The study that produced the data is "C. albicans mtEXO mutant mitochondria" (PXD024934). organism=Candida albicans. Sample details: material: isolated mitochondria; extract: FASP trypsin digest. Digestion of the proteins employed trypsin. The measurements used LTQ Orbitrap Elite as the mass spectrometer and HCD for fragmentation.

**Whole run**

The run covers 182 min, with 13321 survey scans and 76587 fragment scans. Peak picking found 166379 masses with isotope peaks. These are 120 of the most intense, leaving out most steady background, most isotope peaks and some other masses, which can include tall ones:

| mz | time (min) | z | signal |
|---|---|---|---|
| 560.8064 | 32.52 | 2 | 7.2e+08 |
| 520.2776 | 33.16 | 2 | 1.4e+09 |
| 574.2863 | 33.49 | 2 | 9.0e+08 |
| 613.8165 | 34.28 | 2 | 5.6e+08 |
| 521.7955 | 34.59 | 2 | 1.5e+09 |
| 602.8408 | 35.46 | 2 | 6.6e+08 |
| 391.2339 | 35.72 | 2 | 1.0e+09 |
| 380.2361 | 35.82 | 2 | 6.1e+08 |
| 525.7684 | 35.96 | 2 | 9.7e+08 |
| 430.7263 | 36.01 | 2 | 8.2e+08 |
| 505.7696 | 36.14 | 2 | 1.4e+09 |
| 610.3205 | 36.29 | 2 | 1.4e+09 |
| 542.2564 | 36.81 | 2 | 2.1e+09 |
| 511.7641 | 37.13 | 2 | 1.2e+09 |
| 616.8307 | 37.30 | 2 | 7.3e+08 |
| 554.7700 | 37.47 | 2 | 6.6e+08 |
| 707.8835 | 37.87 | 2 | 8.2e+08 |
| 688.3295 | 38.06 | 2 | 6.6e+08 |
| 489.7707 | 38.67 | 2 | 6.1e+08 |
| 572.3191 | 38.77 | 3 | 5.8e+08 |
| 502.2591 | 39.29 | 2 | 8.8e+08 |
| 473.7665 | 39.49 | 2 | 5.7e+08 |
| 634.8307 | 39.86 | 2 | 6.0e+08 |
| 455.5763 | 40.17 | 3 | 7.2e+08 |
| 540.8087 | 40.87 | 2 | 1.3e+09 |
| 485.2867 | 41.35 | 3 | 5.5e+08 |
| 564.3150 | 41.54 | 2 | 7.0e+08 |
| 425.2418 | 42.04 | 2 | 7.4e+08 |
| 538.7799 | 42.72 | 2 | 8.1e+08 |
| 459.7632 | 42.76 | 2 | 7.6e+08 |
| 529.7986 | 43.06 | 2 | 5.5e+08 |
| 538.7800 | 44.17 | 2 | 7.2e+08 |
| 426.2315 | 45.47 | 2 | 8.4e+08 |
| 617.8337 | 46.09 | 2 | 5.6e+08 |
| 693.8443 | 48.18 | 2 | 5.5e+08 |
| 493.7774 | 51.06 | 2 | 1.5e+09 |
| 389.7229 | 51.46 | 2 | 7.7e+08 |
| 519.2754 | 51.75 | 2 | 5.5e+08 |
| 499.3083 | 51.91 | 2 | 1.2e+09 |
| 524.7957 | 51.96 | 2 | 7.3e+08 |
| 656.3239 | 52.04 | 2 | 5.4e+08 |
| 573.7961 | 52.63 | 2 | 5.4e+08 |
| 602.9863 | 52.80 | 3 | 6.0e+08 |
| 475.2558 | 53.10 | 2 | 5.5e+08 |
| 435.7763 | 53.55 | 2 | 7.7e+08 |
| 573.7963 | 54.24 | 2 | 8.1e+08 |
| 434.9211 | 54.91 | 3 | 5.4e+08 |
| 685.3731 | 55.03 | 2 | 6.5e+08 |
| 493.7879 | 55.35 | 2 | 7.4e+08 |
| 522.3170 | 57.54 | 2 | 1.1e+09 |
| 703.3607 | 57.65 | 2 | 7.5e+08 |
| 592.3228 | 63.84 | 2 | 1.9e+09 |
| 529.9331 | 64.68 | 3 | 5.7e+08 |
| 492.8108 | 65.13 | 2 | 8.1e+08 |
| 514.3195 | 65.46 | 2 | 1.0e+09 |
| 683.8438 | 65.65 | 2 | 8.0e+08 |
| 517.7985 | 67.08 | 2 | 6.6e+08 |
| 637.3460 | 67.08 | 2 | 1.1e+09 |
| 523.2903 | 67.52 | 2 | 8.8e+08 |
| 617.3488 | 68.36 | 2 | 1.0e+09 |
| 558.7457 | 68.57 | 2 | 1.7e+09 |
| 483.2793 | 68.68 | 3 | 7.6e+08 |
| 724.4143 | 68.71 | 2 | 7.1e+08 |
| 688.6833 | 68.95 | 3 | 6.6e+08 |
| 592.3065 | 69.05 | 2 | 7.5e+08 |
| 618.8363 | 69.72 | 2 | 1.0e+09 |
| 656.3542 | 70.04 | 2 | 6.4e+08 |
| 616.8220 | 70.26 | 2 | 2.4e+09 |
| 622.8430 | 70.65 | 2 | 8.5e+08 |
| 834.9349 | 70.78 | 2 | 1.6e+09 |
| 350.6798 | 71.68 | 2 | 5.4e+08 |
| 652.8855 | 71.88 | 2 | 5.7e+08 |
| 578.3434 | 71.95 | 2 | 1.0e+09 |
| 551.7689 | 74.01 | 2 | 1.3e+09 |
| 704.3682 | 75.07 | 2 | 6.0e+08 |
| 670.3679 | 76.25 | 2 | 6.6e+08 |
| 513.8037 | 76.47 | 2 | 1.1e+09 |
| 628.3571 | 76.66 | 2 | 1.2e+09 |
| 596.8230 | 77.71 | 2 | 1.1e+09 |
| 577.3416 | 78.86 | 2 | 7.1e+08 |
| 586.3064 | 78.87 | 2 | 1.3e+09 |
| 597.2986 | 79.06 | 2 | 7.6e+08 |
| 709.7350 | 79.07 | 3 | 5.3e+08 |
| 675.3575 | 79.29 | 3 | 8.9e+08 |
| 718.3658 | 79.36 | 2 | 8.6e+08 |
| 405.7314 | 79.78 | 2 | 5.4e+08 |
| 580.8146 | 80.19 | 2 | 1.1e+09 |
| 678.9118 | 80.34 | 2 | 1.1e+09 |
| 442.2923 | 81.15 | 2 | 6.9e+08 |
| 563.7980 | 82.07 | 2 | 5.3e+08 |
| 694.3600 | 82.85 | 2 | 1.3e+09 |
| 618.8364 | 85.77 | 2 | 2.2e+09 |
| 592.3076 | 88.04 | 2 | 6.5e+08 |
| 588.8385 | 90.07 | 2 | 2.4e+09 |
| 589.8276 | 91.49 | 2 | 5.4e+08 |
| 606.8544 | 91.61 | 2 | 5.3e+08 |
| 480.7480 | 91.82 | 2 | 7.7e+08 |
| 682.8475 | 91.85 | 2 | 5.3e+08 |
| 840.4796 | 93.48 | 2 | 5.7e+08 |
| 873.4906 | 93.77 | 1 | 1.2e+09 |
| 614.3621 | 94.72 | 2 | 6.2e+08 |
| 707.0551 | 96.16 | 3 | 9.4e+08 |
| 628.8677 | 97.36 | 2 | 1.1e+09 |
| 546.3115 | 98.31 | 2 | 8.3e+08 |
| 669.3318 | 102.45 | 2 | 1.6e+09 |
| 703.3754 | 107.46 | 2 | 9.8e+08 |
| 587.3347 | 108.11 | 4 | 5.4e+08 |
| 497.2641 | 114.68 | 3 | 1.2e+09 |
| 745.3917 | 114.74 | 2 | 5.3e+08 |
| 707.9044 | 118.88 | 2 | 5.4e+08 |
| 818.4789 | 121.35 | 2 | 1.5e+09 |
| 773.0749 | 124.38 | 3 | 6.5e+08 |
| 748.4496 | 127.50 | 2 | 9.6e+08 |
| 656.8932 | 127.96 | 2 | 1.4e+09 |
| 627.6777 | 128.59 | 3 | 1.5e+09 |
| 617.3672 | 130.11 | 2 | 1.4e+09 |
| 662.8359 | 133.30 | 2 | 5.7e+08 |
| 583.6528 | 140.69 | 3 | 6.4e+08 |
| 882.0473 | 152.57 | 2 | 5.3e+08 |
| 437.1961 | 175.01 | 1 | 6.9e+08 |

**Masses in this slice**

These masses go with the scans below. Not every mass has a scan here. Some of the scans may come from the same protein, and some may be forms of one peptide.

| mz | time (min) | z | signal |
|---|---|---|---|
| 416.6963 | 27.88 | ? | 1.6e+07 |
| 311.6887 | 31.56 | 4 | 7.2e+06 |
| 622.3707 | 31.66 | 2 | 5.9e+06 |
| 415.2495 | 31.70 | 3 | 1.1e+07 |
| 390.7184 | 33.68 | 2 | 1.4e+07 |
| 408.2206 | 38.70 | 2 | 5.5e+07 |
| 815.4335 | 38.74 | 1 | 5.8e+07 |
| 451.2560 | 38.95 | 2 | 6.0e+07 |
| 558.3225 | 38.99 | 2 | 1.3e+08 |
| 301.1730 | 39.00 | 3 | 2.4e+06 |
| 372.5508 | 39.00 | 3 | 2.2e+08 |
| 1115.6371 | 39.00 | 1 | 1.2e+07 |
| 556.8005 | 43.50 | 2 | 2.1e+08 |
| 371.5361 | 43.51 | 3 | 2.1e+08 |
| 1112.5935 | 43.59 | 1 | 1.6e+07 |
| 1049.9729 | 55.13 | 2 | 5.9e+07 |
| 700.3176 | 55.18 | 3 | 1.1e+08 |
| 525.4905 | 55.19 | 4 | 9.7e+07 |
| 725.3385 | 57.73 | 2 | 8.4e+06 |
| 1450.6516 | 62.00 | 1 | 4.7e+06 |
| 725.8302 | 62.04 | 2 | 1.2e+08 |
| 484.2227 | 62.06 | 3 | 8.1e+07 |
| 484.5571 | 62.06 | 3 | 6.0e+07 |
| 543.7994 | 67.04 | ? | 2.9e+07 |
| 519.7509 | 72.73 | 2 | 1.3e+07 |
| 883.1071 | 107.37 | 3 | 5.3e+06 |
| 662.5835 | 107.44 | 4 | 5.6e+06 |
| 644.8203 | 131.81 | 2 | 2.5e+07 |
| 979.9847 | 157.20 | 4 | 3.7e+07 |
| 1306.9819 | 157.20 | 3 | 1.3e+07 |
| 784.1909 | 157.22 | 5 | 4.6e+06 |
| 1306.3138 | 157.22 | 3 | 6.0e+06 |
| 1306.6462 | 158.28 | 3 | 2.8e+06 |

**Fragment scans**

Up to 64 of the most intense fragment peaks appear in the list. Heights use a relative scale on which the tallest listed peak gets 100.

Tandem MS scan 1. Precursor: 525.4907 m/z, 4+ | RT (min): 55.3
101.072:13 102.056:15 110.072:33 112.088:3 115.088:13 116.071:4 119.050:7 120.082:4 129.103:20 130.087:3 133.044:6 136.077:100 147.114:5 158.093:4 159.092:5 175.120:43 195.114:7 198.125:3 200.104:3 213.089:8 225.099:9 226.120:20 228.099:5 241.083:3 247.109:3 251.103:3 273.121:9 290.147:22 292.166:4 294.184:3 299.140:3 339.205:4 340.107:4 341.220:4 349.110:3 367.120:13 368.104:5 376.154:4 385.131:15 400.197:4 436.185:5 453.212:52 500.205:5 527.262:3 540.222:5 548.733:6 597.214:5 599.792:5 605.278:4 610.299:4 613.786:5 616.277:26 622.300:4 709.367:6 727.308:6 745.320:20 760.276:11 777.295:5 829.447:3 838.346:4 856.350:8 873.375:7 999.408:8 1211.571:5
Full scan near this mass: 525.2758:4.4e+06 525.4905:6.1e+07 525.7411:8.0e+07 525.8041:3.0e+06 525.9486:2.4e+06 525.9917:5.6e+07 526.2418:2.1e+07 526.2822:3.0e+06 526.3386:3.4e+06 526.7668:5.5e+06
Assigned peaks:
mz,ion
175.120,y1
290.147,y2
453.212,y3
616.277,y4
745.320,y5
873.375,y6
1211.571,y9
385.131,b3
597.214,b5
760.276,b6
613.786,b10²⁺
158.093,y1-NH3
273.121,y2-NH3
436.185,y3-NH3
727.308,y5-H2O
856.350,y6-NH3
367.120,b3-H2O
548.733,b9-NH3²⁺
605.278,b10-NH3²⁺
133.044,a1
198.125,internal PQ-CO
213.089,internal PD
225.099,internal SH
226.120,internal PQ
292.166,internal YK
339.205,internal PQL
376.154,internal PDY
101.072,Imm-Q
102.056,Imm-E
110.072,Imm-H
112.088,Imm-R-NH3
136.077,Imm-Y
ID: C[Carbamidomethyl]SHPDYKPQLQEYYDR
Confidence: very high, 99%

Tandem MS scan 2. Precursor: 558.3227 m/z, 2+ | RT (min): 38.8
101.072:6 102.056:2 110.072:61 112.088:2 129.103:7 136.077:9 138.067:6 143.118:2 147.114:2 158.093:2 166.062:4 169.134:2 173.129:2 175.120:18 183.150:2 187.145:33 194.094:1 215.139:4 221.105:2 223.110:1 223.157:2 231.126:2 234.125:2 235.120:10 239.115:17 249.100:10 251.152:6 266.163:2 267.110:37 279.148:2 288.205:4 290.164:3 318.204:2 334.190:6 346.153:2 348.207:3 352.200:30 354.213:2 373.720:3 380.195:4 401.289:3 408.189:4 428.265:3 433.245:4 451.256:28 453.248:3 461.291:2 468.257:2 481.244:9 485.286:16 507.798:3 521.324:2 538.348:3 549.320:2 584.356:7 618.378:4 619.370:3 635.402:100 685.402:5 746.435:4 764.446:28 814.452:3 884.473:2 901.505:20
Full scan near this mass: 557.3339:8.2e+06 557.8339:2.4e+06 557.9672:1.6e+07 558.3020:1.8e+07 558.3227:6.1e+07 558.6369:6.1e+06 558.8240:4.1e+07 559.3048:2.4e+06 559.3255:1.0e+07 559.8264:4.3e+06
Assigned peaks:
mz,ion
175.120,y1
288.205,y2
401.289,y3
538.348,y4
635.402,y5
318.204,y5²⁺
764.446,y6
901.505,y7
451.256,y7²⁺
507.798,y8²⁺
215.139,b2
352.200,b3
481.244,b4
158.093,y1-NH3
521.324,y4-NH3
618.378,y5-NH3
746.435,y6-H2O
373.720,y6-H2O²⁺
884.473,y7-NH3
334.190,b3-H2O
187.145,a2
453.248,a4
549.320,precursor-H2O²⁺
223.157,internal LH-CO
235.120,internal PH
239.115,internal HE-CO
249.100,internal HE-H2O
251.152,internal LH
267.110,internal HE
348.207,internal PHI
380.195,internal LHE
461.291,internal PHIL
102.056,Imm-E
110.072,Imm-H
112.088,Imm-R-NH3
ID: TLHEPHILR
Confidence: very high, 99%
Likely co-fragmented peptide: KHTLSYQETVGGPVR, charge 3, m/z 557.97; its peaks: b2 266.163, y4 428.265, y5 485.286, y6 584.356, y7 685.402, y8 814.452

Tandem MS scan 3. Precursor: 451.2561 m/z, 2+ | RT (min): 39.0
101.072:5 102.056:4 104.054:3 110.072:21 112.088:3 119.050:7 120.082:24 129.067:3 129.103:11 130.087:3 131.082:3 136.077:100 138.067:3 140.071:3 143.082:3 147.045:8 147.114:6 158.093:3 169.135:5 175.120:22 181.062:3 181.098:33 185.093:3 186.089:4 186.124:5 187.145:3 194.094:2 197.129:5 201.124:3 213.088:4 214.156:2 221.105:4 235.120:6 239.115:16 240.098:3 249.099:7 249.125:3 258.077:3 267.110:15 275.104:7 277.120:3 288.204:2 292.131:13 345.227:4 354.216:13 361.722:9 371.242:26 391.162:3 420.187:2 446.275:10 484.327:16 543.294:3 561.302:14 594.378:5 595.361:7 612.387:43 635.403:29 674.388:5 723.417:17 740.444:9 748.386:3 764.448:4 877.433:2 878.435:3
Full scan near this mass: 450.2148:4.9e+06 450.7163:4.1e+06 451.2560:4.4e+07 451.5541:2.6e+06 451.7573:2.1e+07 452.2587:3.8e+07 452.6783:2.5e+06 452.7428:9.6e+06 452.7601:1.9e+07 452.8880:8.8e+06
Compared with scan 2, the neutral mass is about 214.13 Da lighter. Shared peaks include that scan's y1, y2, y5 and y6. Shifted by that mass: that scan's b4 to 267.110 (b2 here).
Assigned peaks:
mz,ion
175.120,y1
288.204,y2
635.403,y5
764.448,y6
267.110,b2
158.093,y1-NH3
249.099,b2-H2O
239.115,a2
102.056,Imm-E
110.072,Imm-H
112.088,Imm-R-NH3
ID: HEPHILR
Confidence: high, 90%

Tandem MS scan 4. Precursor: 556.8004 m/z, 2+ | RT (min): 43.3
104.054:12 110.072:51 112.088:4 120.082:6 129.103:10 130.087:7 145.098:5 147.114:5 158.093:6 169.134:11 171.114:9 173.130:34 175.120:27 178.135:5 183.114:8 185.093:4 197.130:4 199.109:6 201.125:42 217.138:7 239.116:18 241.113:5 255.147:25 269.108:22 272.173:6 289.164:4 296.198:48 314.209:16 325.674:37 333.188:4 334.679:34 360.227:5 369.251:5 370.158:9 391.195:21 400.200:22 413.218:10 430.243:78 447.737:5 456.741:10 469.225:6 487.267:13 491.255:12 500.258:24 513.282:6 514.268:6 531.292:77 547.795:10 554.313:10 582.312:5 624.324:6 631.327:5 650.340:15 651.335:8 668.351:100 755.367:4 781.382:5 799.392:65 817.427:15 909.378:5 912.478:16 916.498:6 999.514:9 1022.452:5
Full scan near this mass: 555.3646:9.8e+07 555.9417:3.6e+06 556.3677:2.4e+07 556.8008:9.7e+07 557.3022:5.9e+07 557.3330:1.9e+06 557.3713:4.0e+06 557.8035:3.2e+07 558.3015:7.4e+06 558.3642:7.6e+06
Assigned peaks:
mz,ion
175.120,y1
333.188,y3
430.243,y4
531.292,y5
668.351,y6
334.679,y6²⁺
799.392,y7
400.200,y7²⁺
912.478,y8
456.741,y8²⁺
999.514,y9
500.258,y9²⁺
201.125,b2
314.209,b3
582.312,b5
158.093,y1-NH3
413.218,y4-NH3
513.282,y5-H2O
514.268,y5-NH3
650.340,y6-H2O
325.674,y6-H2O²⁺
781.382,y7-H2O
391.195,y7-H2O²⁺
447.737,y8-H2O²⁺
491.255,y9-H2O²⁺
183.114,b2-H2O
296.198,b3-H2O
173.130,a2
554.313,a5
547.795,precursor-H2O²⁺
171.114,internal TP-CO
185.093,internal PS
199.109,internal TP
239.116,internal HT
241.113,internal MH-CO
269.108,internal MH
370.158,internal MHT
469.225,internal SIMH
104.054,Imm-M
110.072,Imm-H
112.088,Imm-R-NH3
ID: LSIMHTPSAR
Confidence: very high, 99%

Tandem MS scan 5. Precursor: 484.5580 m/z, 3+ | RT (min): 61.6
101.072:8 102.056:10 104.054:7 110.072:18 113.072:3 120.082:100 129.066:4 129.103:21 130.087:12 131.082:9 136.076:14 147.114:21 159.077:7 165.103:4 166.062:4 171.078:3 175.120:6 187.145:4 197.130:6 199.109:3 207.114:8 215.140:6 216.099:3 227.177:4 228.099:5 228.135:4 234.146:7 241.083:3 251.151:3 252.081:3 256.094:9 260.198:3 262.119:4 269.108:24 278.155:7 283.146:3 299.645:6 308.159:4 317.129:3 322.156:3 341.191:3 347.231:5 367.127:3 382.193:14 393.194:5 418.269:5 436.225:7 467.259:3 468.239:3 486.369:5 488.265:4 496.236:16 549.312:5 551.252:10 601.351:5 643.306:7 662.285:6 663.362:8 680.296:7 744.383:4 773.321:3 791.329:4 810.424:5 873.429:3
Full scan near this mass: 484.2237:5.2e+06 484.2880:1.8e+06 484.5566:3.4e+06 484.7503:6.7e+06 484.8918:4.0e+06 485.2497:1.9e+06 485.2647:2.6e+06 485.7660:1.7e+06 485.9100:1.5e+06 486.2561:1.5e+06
Assigned peaks:
mz,ion
147.114,y1
278.155,y2
436.225,y4
551.252,y5
680.296,y6
269.108,b2
382.193,b3
496.236,b4
643.306,b5
322.156,b5²⁺
129.103,y1-H2O
130.087,y1-NH3
662.285,y6-H2O
791.329,y7-NH3
468.239,a4
131.082,internal GT-CO
159.077,internal GT
228.135,internal LN
251.151,internal HL
262.119,internal NF
101.072,Imm-Q
102.056,Imm-E
104.054,Imm-M
110.072,Imm-H
120.082,Imm-F
ID: MHLNFQEN[Deamidated]GTMK as its M+1 isotope
Confidence: high, 90%

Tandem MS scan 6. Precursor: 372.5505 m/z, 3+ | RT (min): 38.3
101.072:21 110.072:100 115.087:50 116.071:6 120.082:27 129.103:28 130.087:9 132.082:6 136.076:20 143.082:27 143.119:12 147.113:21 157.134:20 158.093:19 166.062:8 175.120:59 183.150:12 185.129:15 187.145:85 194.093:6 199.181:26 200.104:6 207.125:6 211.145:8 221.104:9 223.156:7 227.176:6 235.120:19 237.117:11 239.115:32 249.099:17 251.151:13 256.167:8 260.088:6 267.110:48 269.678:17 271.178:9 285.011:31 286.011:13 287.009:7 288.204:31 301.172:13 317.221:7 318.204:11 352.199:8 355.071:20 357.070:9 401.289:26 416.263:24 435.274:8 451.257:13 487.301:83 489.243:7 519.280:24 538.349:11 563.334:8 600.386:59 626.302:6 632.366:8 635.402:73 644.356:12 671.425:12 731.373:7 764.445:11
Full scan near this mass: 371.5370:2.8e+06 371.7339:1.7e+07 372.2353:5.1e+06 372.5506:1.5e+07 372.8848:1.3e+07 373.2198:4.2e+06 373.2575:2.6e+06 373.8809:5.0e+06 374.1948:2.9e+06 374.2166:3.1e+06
Same neutral mass as scan 2, at another charge and at about the same time. Recurring here: scan 2's y1, y2, y3, y4, y5, y5²⁺, y6 and y7²⁺.
Assigned peaks:
mz,ion
175.120,y1
288.204,y2
401.289,y3
538.349,y4
269.678,y4²⁺
635.402,y5
318.204,y5²⁺
764.445,y6
451.257,y7²⁺
301.172,y7³⁺
352.199,b3
158.093,y1-NH3
271.178,y2-NH3
187.145,a2
110.072,Imm-H
ID: TLHEPHILR
Confidence: very high, 99%

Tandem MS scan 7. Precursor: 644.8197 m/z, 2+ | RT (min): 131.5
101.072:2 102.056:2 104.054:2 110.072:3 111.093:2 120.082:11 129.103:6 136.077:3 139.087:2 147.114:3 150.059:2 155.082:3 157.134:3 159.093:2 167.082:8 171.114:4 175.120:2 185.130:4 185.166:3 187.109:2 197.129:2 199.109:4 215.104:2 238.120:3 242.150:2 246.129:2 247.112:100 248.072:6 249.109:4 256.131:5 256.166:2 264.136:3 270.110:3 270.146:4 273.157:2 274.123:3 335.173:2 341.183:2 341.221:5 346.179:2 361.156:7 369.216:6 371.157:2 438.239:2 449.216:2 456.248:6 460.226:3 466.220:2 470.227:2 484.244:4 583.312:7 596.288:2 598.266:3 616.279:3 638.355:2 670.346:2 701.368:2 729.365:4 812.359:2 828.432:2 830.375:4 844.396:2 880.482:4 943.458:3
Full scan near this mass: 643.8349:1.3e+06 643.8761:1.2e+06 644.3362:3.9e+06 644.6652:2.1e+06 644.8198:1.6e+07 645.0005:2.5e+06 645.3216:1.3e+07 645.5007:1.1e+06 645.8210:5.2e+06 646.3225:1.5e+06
Assigned peaks:
mz,ion
150.059,y1
247.112,y2
346.179,y3
215.104,b2
470.227,b5
583.312,b6
670.346,b7
830.375,b8
943.458,b9
812.359,b8-H2O
187.109,a2
171.114,internal GL
197.129,internal VP
199.109,internal PT
238.120,internal PTG-H2O
246.129,internal C[Carbamidomethyl]I-CO
248.072,internal SC[Carbamidomethyl]
256.131,internal PTG
274.123,internal C[Carbamidomethyl]I
361.156,internal LSC[Carbamidomethyl]
369.216,internal PTGL
371.157,internal DPTG
456.248,internal PTGLS
460.226,internal SC[Carbamidomethyl]IV
616.279,internal PTGLSC[Carbamidomethyl]
104.054,Imm-M
ID: VDPTGLSC[Carbamidomethyl]IVPM
Confidence: very high, 99%

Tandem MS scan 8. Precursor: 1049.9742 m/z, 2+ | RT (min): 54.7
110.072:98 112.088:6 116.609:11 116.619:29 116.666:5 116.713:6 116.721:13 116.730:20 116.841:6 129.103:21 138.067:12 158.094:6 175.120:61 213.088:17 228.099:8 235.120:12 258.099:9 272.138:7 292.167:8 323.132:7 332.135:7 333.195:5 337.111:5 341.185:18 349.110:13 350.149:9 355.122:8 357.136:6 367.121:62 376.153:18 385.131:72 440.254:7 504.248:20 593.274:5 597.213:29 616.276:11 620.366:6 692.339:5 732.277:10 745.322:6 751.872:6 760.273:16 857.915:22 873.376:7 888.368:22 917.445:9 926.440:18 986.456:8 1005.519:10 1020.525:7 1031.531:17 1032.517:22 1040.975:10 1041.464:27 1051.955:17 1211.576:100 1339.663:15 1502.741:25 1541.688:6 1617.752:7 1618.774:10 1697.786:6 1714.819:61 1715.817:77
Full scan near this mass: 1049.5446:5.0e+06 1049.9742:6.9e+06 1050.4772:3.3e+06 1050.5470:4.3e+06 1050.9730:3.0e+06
The same neutral mass as scan 1, at another charge. Shared peaks include scan 1's b3, b5, b6, y1, y4, y5, y6 and y9.
Assigned peaks:
mz,ion
175.120,y1
616.276,y4
745.322,y5
873.376,y6
986.456,y7
1211.576,y9
1339.663,y10
1502.741,y11
751.872,y11²⁺
1617.752,y12
1714.819,y13
857.915,y13²⁺
926.440,y14²⁺
385.131,b3
597.213,b5
760.273,b6
888.368,b7
158.094,y1-NH3
272.138,y2-H2O
1697.786,y13-NH3
917.445,y14-H2O²⁺
367.121,b3-H2O
357.136,a3
732.277,a6
1040.975,precursor-H2O²⁺
1041.464,precursor-NH3²⁺
213.088,internal PD
235.120,internal HP
292.167,internal YK
350.149,internal HPD
376.153,internal PDY
504.248,internal PDYK
110.072,Imm-H
112.088,Imm-R-NH3
1715.817,y13+i
ID: C[Carbamidomethyl]SHPDYKPQLQEYYDR
Confidence: very high, 99%

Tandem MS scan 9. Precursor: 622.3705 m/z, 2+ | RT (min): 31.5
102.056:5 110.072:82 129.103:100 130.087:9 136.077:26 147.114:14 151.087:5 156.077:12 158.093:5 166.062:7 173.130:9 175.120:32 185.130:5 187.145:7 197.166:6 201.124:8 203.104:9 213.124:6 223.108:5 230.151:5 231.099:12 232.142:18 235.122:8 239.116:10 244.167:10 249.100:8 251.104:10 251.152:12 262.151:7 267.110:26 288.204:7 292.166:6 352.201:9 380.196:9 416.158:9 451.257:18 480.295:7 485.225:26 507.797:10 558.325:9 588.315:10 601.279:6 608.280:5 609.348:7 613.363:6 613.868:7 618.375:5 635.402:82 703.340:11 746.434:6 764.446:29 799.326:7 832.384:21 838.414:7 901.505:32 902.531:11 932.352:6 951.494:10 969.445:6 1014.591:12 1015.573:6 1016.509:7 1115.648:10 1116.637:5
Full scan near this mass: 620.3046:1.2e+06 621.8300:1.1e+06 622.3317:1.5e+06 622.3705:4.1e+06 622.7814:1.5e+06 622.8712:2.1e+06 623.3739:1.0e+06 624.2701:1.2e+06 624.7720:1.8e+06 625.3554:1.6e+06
Against scan 2, the neutral mass is about 128.10 Da heavier. Shared peaks include that scan's y1, y2, y5, y6, y7, y7²⁺ and y8²⁺. Moved by the same mass: that scan's b3 to 480.295 (b4 here).
Assigned peaks:
mz,ion
175.120,y1
288.204,y2
635.402,y5
764.446,y6
901.505,y7
451.257,y7²⁺
1014.591,y8
507.797,y8²⁺
1115.648,y9
558.325,y9²⁺
230.151,b2
480.295,b4
158.093,y1-NH3
618.375,y5-NH3
746.434,y6-H2O
213.124,b2-NH3
613.363,precursor-H2O²⁺
235.122,internal PH
239.116,internal HE-CO
249.100,internal HE-H2O
251.152,internal LH
267.110,internal HE
352.201,internal TLH
380.196,internal LHE
102.056,Imm-E
110.072,Imm-H
613.868,precursor-H2O²⁺+i
ID: KTLHEPHILR
Confidence: very high, 99%

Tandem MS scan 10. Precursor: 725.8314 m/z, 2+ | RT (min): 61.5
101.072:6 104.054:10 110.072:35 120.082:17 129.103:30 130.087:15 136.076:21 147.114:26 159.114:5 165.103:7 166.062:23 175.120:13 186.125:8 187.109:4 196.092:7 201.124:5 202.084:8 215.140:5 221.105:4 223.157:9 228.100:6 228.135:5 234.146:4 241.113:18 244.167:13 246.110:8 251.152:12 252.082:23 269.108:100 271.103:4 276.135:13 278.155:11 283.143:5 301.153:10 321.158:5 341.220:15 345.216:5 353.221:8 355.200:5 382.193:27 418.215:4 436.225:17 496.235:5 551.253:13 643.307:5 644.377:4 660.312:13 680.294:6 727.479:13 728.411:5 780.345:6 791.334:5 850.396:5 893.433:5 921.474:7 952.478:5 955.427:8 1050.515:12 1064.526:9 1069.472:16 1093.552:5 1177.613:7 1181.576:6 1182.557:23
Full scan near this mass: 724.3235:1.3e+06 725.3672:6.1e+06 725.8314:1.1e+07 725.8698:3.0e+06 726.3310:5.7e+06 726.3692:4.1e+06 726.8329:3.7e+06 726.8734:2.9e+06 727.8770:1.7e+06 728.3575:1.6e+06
Assigned peaks:
mz,ion
147.114,y1
278.155,y2
436.225,y4
551.253,y5
680.294,y6
955.427,y8
1069.472,y9
1182.557,y10
660.312,y11²⁺
269.108,b2
382.193,b3
496.235,b4
643.307,b5
129.103,y1-H2O
130.087,y1-NH3
418.215,y4-H2O
791.334,y7-NH3
241.113,a2
223.157,internal HL-CO
228.135,internal LN
251.152,internal HL
276.135,internal FQ
101.072,Imm-Q
104.054,Imm-M
110.072,Imm-H
120.082,Imm-F
ID: MHLNFQEN[Deamidated]GTMK
Confidence: very high, 99%

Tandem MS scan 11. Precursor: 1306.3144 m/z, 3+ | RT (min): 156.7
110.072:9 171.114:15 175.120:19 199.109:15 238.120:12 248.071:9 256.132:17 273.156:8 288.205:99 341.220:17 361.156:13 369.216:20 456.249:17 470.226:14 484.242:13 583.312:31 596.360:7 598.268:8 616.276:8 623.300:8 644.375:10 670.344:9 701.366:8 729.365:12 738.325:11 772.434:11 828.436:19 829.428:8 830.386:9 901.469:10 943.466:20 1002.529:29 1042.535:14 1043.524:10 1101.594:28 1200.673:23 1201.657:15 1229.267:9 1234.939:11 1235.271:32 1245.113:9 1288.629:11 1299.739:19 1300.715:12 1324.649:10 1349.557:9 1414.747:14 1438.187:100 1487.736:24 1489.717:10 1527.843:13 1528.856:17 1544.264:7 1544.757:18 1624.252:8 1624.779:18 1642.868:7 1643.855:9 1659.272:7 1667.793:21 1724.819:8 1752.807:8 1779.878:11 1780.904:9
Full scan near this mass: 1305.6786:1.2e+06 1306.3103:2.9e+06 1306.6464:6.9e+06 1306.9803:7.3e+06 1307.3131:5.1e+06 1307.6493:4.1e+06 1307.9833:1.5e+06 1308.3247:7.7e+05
Compared with scan 7, the neutral mass is about 2628.30 Da heavier. The peaks in common include scan 7's b5, b6, b7, b8 and b9.
Assigned peaks:
mz,ion
175.120,y1
288.205,y2
644.375,y6
772.434,y7
901.469,y8
1002.529,y9
1101.594,y10
1200.673,y11
1299.739,y12
1414.747,y13
1527.843,y14
1642.868,y15
1245.113,y22²⁺
1288.629,y23²⁺
1438.187,y26²⁺
1487.736,y27²⁺
1544.264,y28²⁺
1667.793,y30²⁺
1234.939,y34³⁺
470.226,b5
583.312,b6
670.344,b7
830.386,b8
943.466,b9
1042.535,b10
456.249,y4-H2O
1659.272,y30-NH3²⁺
171.114,internal GL
199.109,internal PT
238.120,internal PTG-H2O
248.071,internal SC[Carbamidomethyl]
256.132,internal PTG
361.156,internal LSC[Carbamidomethyl]
369.216,internal PTGL
616.276,internal PTGLSC[Carbamidomethyl]
623.300,internal PMASHV
110.072,Imm-H
1235.271,y34³⁺+i
1528.856,y14+i
1544.757,y28²⁺+i
ID: VDPTGLSC[Carbamidomethyl]IVPMASHVDQTEHDLDVVVTEQGLADLR
Confidence: very high, 99%

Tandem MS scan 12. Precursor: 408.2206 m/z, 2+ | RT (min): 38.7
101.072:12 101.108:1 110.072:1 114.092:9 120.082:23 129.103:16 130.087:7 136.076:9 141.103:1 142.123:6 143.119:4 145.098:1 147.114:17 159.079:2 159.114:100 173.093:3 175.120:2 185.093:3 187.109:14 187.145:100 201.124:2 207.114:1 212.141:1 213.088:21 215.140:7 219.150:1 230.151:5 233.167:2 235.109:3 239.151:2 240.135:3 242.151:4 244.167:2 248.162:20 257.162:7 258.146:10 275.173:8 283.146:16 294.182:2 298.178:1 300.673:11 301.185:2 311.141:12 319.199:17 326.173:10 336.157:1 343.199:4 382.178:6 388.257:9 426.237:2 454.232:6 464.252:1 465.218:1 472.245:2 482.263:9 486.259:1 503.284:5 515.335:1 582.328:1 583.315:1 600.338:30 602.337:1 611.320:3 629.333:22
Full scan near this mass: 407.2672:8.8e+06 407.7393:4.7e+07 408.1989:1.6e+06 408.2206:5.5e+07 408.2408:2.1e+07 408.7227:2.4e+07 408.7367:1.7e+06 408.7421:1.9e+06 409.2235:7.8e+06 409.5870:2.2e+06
Assigned peaks:
mz,ion
147.114,y1
248.162,y2
319.199,y3
482.263,y4
629.333,y5
187.109,b2
129.103,y1-H2O
130.087,y1-NH3
230.151,y2-H2O
464.252,y4-H2O
611.320,y5-H2O
159.114,a2
145.098,internal AT-CO
173.093,internal AT
207.114,internal YA-CO
235.109,internal YA
283.146,internal FY-CO
311.141,internal FY
336.157,internal YAT
382.178,internal FYA
101.108,Imm-K
120.082,Imm-F
136.076,Imm-Y
ID: SVFYATK
Confidence: very high, 99%

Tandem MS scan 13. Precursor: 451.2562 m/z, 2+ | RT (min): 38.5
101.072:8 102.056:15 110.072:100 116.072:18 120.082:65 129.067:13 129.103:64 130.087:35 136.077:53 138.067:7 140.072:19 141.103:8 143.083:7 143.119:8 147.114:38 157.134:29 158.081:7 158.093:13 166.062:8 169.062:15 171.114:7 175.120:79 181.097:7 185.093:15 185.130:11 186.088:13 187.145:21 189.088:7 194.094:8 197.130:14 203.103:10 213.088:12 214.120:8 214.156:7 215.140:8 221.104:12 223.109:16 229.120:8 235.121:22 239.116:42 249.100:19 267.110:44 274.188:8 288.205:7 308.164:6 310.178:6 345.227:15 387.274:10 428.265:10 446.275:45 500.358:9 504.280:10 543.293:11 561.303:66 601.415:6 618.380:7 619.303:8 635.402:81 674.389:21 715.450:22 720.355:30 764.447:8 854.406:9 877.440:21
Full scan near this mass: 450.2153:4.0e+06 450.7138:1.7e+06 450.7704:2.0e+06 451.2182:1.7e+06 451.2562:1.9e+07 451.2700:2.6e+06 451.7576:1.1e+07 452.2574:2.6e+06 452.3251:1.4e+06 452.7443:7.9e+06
The same precursor as scan 3. Shared peaks include scan 3's b2, y1, y2, y5 and y6.
Assigned peaks:
mz,ion
175.120,y1
288.205,y2
635.402,y5
764.447,y6
267.110,b2
158.093,y1-NH3
618.380,y5-NH3
249.100,b2-H2O
239.116,a2
102.056,Imm-E
110.072,Imm-H
ID: HEPHILR
Confidence: high, 90%

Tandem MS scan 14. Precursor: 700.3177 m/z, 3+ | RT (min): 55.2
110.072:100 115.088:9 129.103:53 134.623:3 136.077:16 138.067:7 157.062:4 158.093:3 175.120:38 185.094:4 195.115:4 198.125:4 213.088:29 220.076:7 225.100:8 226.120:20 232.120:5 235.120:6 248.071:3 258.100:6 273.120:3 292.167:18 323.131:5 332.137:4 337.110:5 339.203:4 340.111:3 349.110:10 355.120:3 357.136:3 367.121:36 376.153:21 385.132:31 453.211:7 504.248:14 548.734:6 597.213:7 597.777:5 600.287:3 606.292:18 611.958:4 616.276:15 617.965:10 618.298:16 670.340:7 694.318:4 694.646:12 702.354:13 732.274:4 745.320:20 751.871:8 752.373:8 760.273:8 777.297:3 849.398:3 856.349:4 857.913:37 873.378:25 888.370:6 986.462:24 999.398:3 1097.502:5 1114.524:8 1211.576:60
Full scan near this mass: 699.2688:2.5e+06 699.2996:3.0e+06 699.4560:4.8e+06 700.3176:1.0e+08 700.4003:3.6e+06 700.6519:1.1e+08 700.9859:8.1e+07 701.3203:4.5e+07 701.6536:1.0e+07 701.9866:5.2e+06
The same neutral mass as scan 1, at another charge and at about the same time. Shared peaks include that scan's b5, b6, y1, y3, y4, y5, y6 and y9.
Assigned peaks:
mz,ion
175.120,y1
453.211,y3
616.276,y4
745.320,y5
873.378,y6
986.462,y7
1114.524,y8
1211.576,y9
606.292,y9²⁺
670.340,y10²⁺
751.871,y11²⁺
857.913,y13²⁺
617.965,y14³⁺
248.071,b2
385.132,b3
597.213,b5
760.273,b6
888.370,b7
158.093,y1-NH3
273.120,y2-NH3
856.349,y6-NH3
1097.502,y8-NH3
597.777,y9-NH3²⁺
849.398,y13-NH3²⁺
367.121,b3-H2O
548.734,b9-NH3²⁺
220.076,a2
357.136,a3
694.318,precursor-H2O³⁺
694.646,precursor-NH3³⁺
185.094,internal PD-CO
198.125,internal PQ-CO
213.088,internal PD
225.100,internal SH
226.120,internal PQ
235.120,internal HP
292.167,internal YK
339.203,internal PQL
376.153,internal PDY
504.248,internal PDYK
110.072,Imm-H
136.077,Imm-Y
618.298,y14³⁺+i
752.373,y11²⁺+i
ID: C[Carbamidomethyl]SHPDYKPQLQEYYDR
Confidence: very high, 99%

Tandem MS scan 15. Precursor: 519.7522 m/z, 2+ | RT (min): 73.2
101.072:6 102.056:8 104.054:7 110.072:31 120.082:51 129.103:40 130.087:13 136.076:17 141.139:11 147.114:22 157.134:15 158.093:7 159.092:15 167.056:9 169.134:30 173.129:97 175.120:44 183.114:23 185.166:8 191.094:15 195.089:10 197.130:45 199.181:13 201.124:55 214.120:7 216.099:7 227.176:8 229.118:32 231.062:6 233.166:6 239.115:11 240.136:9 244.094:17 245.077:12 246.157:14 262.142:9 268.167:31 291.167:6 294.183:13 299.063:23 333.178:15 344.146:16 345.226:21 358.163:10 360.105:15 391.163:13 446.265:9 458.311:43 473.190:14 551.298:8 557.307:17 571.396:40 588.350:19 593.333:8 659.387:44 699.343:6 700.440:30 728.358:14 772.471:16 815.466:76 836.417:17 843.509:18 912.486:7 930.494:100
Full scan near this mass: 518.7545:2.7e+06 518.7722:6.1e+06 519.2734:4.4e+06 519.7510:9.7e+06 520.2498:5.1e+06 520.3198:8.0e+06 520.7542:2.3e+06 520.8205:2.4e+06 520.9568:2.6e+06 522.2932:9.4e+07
Assigned peaks:
mz,ion
294.183,y2
229.118,b2
201.124,a2
101.072,Imm-Q
120.082,Imm-F
159.092,Imm-W
ID: LDSWDQKF
Confidence: high, 85%

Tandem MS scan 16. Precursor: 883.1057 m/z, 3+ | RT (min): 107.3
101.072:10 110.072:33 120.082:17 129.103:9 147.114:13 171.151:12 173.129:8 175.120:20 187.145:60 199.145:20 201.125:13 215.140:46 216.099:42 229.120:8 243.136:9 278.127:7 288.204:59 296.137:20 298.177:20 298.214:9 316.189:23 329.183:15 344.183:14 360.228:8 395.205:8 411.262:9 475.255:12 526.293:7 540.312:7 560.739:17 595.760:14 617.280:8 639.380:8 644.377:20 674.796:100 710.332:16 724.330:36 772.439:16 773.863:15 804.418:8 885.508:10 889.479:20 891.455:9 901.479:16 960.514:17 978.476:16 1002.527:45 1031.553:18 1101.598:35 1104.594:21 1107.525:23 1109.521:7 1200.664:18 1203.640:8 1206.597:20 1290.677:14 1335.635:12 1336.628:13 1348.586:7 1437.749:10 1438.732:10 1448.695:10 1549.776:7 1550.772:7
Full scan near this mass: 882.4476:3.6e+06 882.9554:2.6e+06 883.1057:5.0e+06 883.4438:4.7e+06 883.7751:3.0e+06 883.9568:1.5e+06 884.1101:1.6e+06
Against scan 11, this peptide measures about 1269.63 Da lighter. The peaks in common include that scan's y1, y2, y6, y7, y8, y9, y10 and y11.
Assigned peaks:
mz,ion
175.120,y1
288.204,y2
644.377,y6
772.439,y7
901.479,y8
1002.527,y9
1101.598,y10
1200.664,y11
296.137,b3
395.205,b4
560.739,b10²⁺
617.280,b11²⁺
1348.586,b12
674.796,b12²⁺
724.330,b13²⁺
773.863,b14²⁺
278.127,b3-H2O
171.151,internal VV-CO
173.129,internal VT-CO
199.145,internal VV
201.125,internal VT
229.120,internal DL
298.214,internal VVV
101.072,Imm-Q
110.072,Imm-H
ID: ASHVDQTEHDLDVVVTEQGLADLR
Confidence: very high, 99%

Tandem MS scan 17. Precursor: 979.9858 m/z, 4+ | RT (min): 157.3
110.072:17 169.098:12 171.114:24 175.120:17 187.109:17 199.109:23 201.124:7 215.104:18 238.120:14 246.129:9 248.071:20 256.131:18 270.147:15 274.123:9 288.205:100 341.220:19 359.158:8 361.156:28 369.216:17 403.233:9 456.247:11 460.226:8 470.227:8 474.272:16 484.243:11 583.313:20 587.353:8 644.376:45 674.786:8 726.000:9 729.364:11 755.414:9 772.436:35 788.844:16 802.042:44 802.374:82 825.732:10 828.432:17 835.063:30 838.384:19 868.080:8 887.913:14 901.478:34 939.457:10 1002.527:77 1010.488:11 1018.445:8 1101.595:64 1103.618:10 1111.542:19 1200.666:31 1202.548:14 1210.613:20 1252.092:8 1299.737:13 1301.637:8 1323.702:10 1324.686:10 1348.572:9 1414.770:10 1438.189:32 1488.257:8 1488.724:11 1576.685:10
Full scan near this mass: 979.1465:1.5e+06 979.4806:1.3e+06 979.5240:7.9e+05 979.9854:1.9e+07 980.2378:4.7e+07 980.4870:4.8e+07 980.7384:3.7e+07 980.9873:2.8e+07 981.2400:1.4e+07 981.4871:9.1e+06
Same neutral mass as scan 11, in a different charge state. The peaks in common include that scan's y6, y7, y8, y9, y10, y11, y12 and y13.
Assigned peaks:
mz,ion
175.120,y1
288.205,y2
403.233,y3
474.272,y4
587.353,y5
644.376,y6
772.436,y7
901.478,y8
1002.527,y9
1101.595,y10
1200.666,y11
1299.737,y12
1414.770,y13
215.104,b2
470.227,b5
583.313,b6
1252.092,b23²⁺
835.063,b23³⁺
939.457,b26³⁺
755.414,y7-NH3
187.109,a2
171.114,internal GL
199.109,internal PT
201.124,internal LS
238.120,internal PTG-H2O
246.129,internal C[Carbamidomethyl]I-CO
248.071,internal SC[Carbamidomethyl]
256.131,internal PTG
274.123,internal C[Carbamidomethyl]I
359.158,internal QTE
361.156,internal LSC[Carbamidomethyl]
369.216,internal PTGL
456.247,internal PTGLS
460.226,internal SC[Carbamidomethyl]IV
110.072,Imm-H
ID: VDPTGLSC[Carbamidomethyl]IVPMASHVDQTEHDLDVVVTEQGLADLR
Confidence: high, 90%

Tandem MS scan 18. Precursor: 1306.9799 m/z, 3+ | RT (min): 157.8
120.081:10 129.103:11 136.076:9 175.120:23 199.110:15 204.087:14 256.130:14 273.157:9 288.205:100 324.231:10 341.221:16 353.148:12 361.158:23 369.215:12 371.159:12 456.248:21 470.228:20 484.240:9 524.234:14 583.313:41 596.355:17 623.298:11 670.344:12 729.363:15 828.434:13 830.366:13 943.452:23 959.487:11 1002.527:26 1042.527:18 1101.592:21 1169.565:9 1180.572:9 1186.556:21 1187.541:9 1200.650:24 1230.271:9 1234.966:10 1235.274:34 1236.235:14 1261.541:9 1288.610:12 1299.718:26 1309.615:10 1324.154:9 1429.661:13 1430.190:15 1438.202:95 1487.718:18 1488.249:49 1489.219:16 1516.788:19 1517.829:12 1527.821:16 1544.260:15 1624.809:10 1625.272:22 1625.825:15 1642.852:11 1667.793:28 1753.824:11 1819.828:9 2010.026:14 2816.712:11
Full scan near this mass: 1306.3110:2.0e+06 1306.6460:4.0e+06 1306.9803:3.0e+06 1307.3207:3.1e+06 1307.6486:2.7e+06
Assigned peaks:
mz,ion
175.120,y1
288.205,y2
1002.527,y9
1101.592,y10
1200.650,y11
1299.718,y12
1527.821,y14
1642.852,y15
2010.026,y18
1288.610,y23²⁺
1324.154,y24²⁺
1438.202,y26²⁺
1487.718,y27²⁺
1544.260,y28²⁺
1667.793,y30²⁺
470.228,b5
583.313,b6
670.344,b7
830.366,b8
943.452,b9
1042.527,b10
1309.615,b24²⁺
456.248,y4-H2O
1625.825,y15-NH3
1429.661,y26-NH3²⁺
1186.556,b22-H2O²⁺
199.110,internal PT
256.130,internal PTG
369.215,internal PTGL
371.159,internal DPTG
623.298,internal PMASHV
ID: VDPTGLSC[Carbamidomethyl]IVPMASHVDQTEHDLDVVVTEQGLADLR as its M+2 isotope
Confidence: high, 90%

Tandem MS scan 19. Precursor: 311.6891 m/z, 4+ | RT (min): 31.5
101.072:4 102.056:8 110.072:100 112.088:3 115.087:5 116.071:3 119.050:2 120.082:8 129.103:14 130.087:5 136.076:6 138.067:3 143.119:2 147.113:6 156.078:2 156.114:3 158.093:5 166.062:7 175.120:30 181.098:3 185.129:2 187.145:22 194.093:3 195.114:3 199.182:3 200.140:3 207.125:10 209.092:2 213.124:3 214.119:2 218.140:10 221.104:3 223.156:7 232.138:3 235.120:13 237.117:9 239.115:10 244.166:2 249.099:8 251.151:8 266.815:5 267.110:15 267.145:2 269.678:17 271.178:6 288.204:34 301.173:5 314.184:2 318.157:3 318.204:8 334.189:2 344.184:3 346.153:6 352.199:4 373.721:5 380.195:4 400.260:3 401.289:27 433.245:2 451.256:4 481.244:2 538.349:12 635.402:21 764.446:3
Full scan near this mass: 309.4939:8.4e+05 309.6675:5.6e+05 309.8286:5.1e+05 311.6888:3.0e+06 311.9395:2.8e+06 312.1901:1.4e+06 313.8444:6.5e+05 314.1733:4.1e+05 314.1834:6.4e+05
Same neutral mass as scan 9, at another charge and at about the same time. Recurring here: that scan's y1, y2, y5, y6 and y7²⁺.
Assigned peaks:
mz,ion
175.120,y1
288.204,y2
401.289,y3
538.349,y4
269.678,y4²⁺
635.402,y5
318.204,y5²⁺
764.446,y6
451.256,y7²⁺
301.173,y7³⁺
158.093,y1-NH3
271.178,y2-NH3
373.721,y6-H2O²⁺
213.124,b2-NH3
232.138,b4-NH3²⁺
207.125,internal PH-CO
223.156,internal LH-CO
235.120,internal PH
239.115,internal HE-CO
249.099,internal HE-H2O
251.151,internal LH
267.110,internal HE
334.189,internal TLH-H2O
352.199,internal TLH
380.195,internal LHE
481.244,internal TLHE
102.056,Imm-E
110.072,Imm-H
112.088,Imm-R-NH3
ID: KTLHEPHILR
Confidence: very high, 99%

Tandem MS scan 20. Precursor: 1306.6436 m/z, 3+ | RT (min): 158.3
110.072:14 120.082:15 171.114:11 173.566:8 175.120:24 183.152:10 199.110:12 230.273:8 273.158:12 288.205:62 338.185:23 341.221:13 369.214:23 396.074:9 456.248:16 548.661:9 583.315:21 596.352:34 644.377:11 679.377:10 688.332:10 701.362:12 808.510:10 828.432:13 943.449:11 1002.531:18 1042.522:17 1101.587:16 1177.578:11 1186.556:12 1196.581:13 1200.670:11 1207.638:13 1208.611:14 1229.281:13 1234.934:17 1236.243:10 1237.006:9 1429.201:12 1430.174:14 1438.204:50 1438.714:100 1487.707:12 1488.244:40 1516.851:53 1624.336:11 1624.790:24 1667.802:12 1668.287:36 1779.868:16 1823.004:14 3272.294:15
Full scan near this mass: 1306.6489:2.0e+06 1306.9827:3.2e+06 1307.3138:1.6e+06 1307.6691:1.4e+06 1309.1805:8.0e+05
Relative to scan 11, this peptide measures about 0.99 Da heavier. Shared peaks include scan 11's b9, b10, y1, y2, y6, y9, y10 and y11. Moved by the same mass, divided by the ion's charge: scan 11's y27²⁺ to 1488.244, y30²⁺ to 1668.287.
Assigned peaks:
mz,ion
175.120,y1
288.205,y2
644.377,y6
1002.531,y9
1101.587,y10
1200.670,y11
1438.714,y26²⁺
1488.244,y27²⁺
1624.790,y29²⁺
1668.287,y30²⁺
583.315,b6
943.449,b9
1042.522,b10
1779.868,b17
456.248,y4-H2O
1430.174,y26-NH3²⁺
171.114,internal GL
199.110,internal PT
369.214,internal PTGL
110.072,Imm-H
ID: VDPTGLSC[Carbamidomethyl]IVPMASHVDQ[Deamidated]TEHDLDVVVTEQGLADLR
Confidence: moderate, 70%
Could also be: VDPTGLSC[Carbamidomethyl]IVPMASHVDQTEHDLDVVVTEQGLADLR as its M+1 isotope [very low, 5%]
The 1 Da shift has two readings: isotope or deamidation.

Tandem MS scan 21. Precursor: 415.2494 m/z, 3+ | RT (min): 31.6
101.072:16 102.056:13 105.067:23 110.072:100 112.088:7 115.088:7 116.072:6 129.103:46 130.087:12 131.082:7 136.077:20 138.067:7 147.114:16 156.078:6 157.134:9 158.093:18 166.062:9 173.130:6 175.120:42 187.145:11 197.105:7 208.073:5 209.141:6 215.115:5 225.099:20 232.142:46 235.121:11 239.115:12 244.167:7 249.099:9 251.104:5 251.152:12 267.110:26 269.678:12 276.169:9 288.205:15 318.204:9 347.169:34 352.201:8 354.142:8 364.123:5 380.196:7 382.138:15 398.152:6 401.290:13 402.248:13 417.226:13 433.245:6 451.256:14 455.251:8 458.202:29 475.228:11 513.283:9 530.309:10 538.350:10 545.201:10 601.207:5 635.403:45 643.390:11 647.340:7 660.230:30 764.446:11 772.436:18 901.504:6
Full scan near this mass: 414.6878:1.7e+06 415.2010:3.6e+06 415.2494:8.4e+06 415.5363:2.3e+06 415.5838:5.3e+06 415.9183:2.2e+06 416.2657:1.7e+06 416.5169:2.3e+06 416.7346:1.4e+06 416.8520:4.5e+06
Same neutral mass as scan 9, at another charge and at about the same time. Recurring here: scan 9's y1, y2, y5, y6, y7 and y7²⁺.
Assigned peaks:
mz,ion
175.120,y1
288.205,y2
401.290,y3
538.350,y4
269.678,y4²⁺
635.403,y5
318.204,y5²⁺
764.446,y6
901.504,y7
451.256,y7²⁺
158.093,y1-NH3
352.201,internal TLH
380.196,internal LHE
102.056,Imm-E
110.072,Imm-H
112.088,Imm-R-NH3
ID: KTLHEPHILR
Confidence: very high, 99%
Likely co-fragmented peptide: SC[Carbamidomethyl]SHELQNLR, charge 3, m/z 415.20; its peaks: y3 402.248, y4 530.309, b5 601.207, y5 643.390, y6 772.436

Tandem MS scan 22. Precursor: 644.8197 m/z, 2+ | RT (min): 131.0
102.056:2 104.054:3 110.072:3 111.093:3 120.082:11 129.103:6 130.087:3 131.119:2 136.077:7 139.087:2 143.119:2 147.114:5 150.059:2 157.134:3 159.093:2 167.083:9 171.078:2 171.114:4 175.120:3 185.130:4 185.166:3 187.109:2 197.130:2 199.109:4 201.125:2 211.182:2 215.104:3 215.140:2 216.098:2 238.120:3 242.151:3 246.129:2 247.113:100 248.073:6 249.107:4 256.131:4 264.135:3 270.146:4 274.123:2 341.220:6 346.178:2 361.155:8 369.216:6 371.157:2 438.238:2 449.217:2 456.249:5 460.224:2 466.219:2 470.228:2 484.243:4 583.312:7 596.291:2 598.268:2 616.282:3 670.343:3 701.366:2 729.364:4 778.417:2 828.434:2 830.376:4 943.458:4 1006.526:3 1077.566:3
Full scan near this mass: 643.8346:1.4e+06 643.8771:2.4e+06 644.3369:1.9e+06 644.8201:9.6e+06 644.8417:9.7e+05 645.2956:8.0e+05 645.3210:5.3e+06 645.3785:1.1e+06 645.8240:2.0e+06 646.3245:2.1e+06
The same precursor as scan 7. Shared peaks include that scan's b5, b6, b7, b8, b9, y1, y2 and y3.
Assigned peaks:
mz,ion
150.059,y1
247.113,y2
346.178,y3
215.104,b2
470.228,b5
583.312,b6
670.343,b7
830.376,b8
943.458,b9
187.109,a2
143.119,internal GL-CO
171.114,internal GL
197.130,internal VP
199.109,internal PT
201.125,internal LS
238.120,internal PTG-H2O
246.129,internal C[Carbamidomethyl]I-CO
248.073,internal SC[Carbamidomethyl]
256.131,internal PTG
274.123,internal C[Carbamidomethyl]I
361.155,internal LSC[Carbamidomethyl]
369.216,internal PTGL
371.157,internal DPTG
456.249,internal PTGLS
460.224,internal SC[Carbamidomethyl]IV
616.282,internal PTGLSC[Carbamidomethyl]
104.054,Imm-M
ID: VDPTGLSC[Carbamidomethyl]IVPM
Confidence: very high, 99%

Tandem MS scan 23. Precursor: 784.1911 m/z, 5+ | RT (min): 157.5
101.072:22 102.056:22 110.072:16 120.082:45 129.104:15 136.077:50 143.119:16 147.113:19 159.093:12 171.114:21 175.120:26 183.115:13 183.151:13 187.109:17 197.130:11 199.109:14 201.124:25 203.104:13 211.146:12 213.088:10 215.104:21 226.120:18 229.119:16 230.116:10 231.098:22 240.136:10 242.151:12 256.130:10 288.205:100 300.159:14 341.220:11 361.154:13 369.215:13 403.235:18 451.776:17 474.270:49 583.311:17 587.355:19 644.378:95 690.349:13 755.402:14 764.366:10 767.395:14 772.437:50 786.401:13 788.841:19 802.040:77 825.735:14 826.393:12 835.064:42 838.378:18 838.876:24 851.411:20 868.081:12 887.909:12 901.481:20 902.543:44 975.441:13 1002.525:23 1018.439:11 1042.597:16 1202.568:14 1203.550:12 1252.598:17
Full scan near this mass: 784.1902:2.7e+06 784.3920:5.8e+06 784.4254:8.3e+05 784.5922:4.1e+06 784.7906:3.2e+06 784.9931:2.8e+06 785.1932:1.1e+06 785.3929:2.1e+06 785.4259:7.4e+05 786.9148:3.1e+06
The same neutral mass as scan 11, in a different charge state. Recurring here: scan 11's b6, y1, y2, y6, y7, y8 and y9.
Assigned peaks:
mz,ion
175.120,y1
288.205,y2
403.235,y3
474.270,y4
587.355,y5
644.378,y6
772.437,y7
901.481,y8
1002.525,y9
215.104,b2
583.311,b6
835.064,b23³⁺
755.402,y7-NH3
187.109,a2
143.119,internal GL-CO
171.114,internal GL
183.115,internal LS-H2O
197.130,internal VP
199.109,internal PT
201.124,internal LS
203.104,internal TE-CO
213.088,internal DP
229.119,internal DL
230.116,internal QT
231.098,internal TE
242.151,internal GLA
256.130,internal PTG
300.159,internal LAD
361.154,internal LSC[Carbamidomethyl]
369.215,internal PTGL
101.072,Imm-Q
102.056,Imm-E
110.072,Imm-H
ID: VDPTGLSC[Carbamidomethyl]IVPMASHVDQTEHDLDVVVTEQGLADLR
Confidence: high, 90%

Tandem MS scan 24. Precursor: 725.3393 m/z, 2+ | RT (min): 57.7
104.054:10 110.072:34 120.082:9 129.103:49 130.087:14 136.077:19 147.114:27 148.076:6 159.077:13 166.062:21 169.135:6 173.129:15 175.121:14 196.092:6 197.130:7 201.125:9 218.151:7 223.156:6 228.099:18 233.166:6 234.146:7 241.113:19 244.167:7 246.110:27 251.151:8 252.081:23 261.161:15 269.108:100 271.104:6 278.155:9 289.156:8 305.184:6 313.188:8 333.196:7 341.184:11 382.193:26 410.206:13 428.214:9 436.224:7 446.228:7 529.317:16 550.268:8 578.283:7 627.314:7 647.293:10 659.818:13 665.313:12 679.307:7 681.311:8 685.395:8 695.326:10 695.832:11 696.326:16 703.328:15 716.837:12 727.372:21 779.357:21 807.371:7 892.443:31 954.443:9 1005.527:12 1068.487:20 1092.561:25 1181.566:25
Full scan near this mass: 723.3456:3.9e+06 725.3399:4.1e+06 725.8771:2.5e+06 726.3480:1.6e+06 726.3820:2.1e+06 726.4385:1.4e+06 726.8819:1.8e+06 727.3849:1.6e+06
Relative to scan 10, the neutral mass is about 0.98 Da lighter. The peaks in common include scan 10's b2, b3, y1, y2 and y4. Moved by the same mass: that scan's y5 to 550.268, y6 to 679.307, y8 to 954.443, y9 to 1068.487, y10 to 1181.566.
Assigned peaks:
mz,ion
147.114,y1
278.155,y2
436.224,y4
550.268,y5
679.307,y6
807.371,y7
954.443,y8
1068.487,y9
1181.566,y10
659.818,y11²⁺
269.108,b2
382.193,b3
129.103,y1-H2O
130.087,y1-NH3
241.113,a2
104.054,Imm-M
110.072,Imm-H
120.082,Imm-F
ID: MHLNFQENGTMK
Confidence: very high, 99%

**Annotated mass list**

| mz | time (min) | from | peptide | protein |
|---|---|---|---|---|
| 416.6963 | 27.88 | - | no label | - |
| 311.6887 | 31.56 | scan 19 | KTLHEPHILR | ACH1 |
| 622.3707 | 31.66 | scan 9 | KTLHEPHILR | ACH1 |
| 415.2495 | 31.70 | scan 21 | KTLHEPHILR | ACH1 |
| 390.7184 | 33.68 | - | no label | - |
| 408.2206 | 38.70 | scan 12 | SVFYATK | ACH1 |
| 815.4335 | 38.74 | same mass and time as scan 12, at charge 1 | SVFYATK | ACH1 |
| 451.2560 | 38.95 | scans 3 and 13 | HEPHILR | ACH1 |
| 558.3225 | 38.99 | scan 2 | TLHEPHILR | ACH1 |
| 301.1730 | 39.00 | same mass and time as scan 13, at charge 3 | HEPHILR | ACH1 |
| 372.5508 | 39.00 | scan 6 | TLHEPHILR | ACH1 |
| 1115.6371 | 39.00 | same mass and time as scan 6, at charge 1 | TLHEPHILR | ACH1 |
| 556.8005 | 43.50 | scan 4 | LSIMHTPSAR | ACH1 |
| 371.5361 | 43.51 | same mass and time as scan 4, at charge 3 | LSIMHTPSAR | ACH1 |
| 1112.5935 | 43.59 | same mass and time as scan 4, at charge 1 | LSIMHTPSAR | ACH1 |
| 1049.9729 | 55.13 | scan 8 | C[Carbamidomethyl]SHPDYKPQLQEYYDR | ACH1 |
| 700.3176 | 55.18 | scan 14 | C[Carbamidomethyl]SHPDYKPQLQEYYDR | ACH1 |
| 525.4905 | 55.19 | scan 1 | C[Carbamidomethyl]SHPDYKPQLQEYYDR | ACH1 |
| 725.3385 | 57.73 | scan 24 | MHLNFQENGTMK | ACH1 |
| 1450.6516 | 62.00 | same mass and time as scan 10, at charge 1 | MHLNFQEN[Deamidated]GTMK | ACH1 |
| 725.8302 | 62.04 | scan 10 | MHLNFQEN[Deamidated]GTMK | ACH1 |
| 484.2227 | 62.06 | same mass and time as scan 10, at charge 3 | MHLNFQEN[Deamidated]GTMK | ACH1 |
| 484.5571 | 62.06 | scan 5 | MHLNFQEN[Deamidated]GTMK as its M+1 isotope | ACH1 |
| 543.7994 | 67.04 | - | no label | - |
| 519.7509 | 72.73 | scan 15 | LDSWDQKF | ACH1 |
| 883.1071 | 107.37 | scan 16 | ASHVDQTEHDLDVVVTEQGLADLR | ACH1 |
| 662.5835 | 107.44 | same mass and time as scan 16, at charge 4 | ASHVDQTEHDLDVVVTEQGLADLR | ACH1 |
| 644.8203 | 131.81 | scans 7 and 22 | VDPTGLSC[Carbamidomethyl]IVPM | ACH1 |
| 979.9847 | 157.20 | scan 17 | VDPTGLSC[Carbamidomethyl]IVPMASHVDQTEHDLDVVVTEQGLADLR | ACH1 |
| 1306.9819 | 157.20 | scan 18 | VDPTGLSC[Carbamidomethyl]IVPMASHVDQTEHDLDVVVTEQGLADLR as its M+2 isotope | ACH1 |
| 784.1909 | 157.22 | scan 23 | VDPTGLSC[Carbamidomethyl]IVPMASHVDQTEHDLDVVVTEQGLADLR | ACH1 |
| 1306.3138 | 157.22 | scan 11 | VDPTGLSC[Carbamidomethyl]IVPMASHVDQTEHDLDVVVTEQGLADLR | ACH1 |
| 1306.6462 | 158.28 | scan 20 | VDPTGLSC[Carbamidomethyl]IVPMASHVDQ[Deamidated]TEHDLDVVVTEQGLADLR (uncertain) | ACH1, if the peptide is right |

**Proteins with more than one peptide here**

- Scans 1, 2, 3, 4, 5, 6, 7, 8, 9, 10, 11, 12, 13, 14, 15, 16, 17, 18, 19, 21, 22, 23 and 24: 11 peptides of Acetyl-CoA hydrolase (ACH1, P83773). These scans cover residues 404-413, 417-452, 467-489, 491-500 and 505-524 of its 524 residues. Scan 20 may belong here too.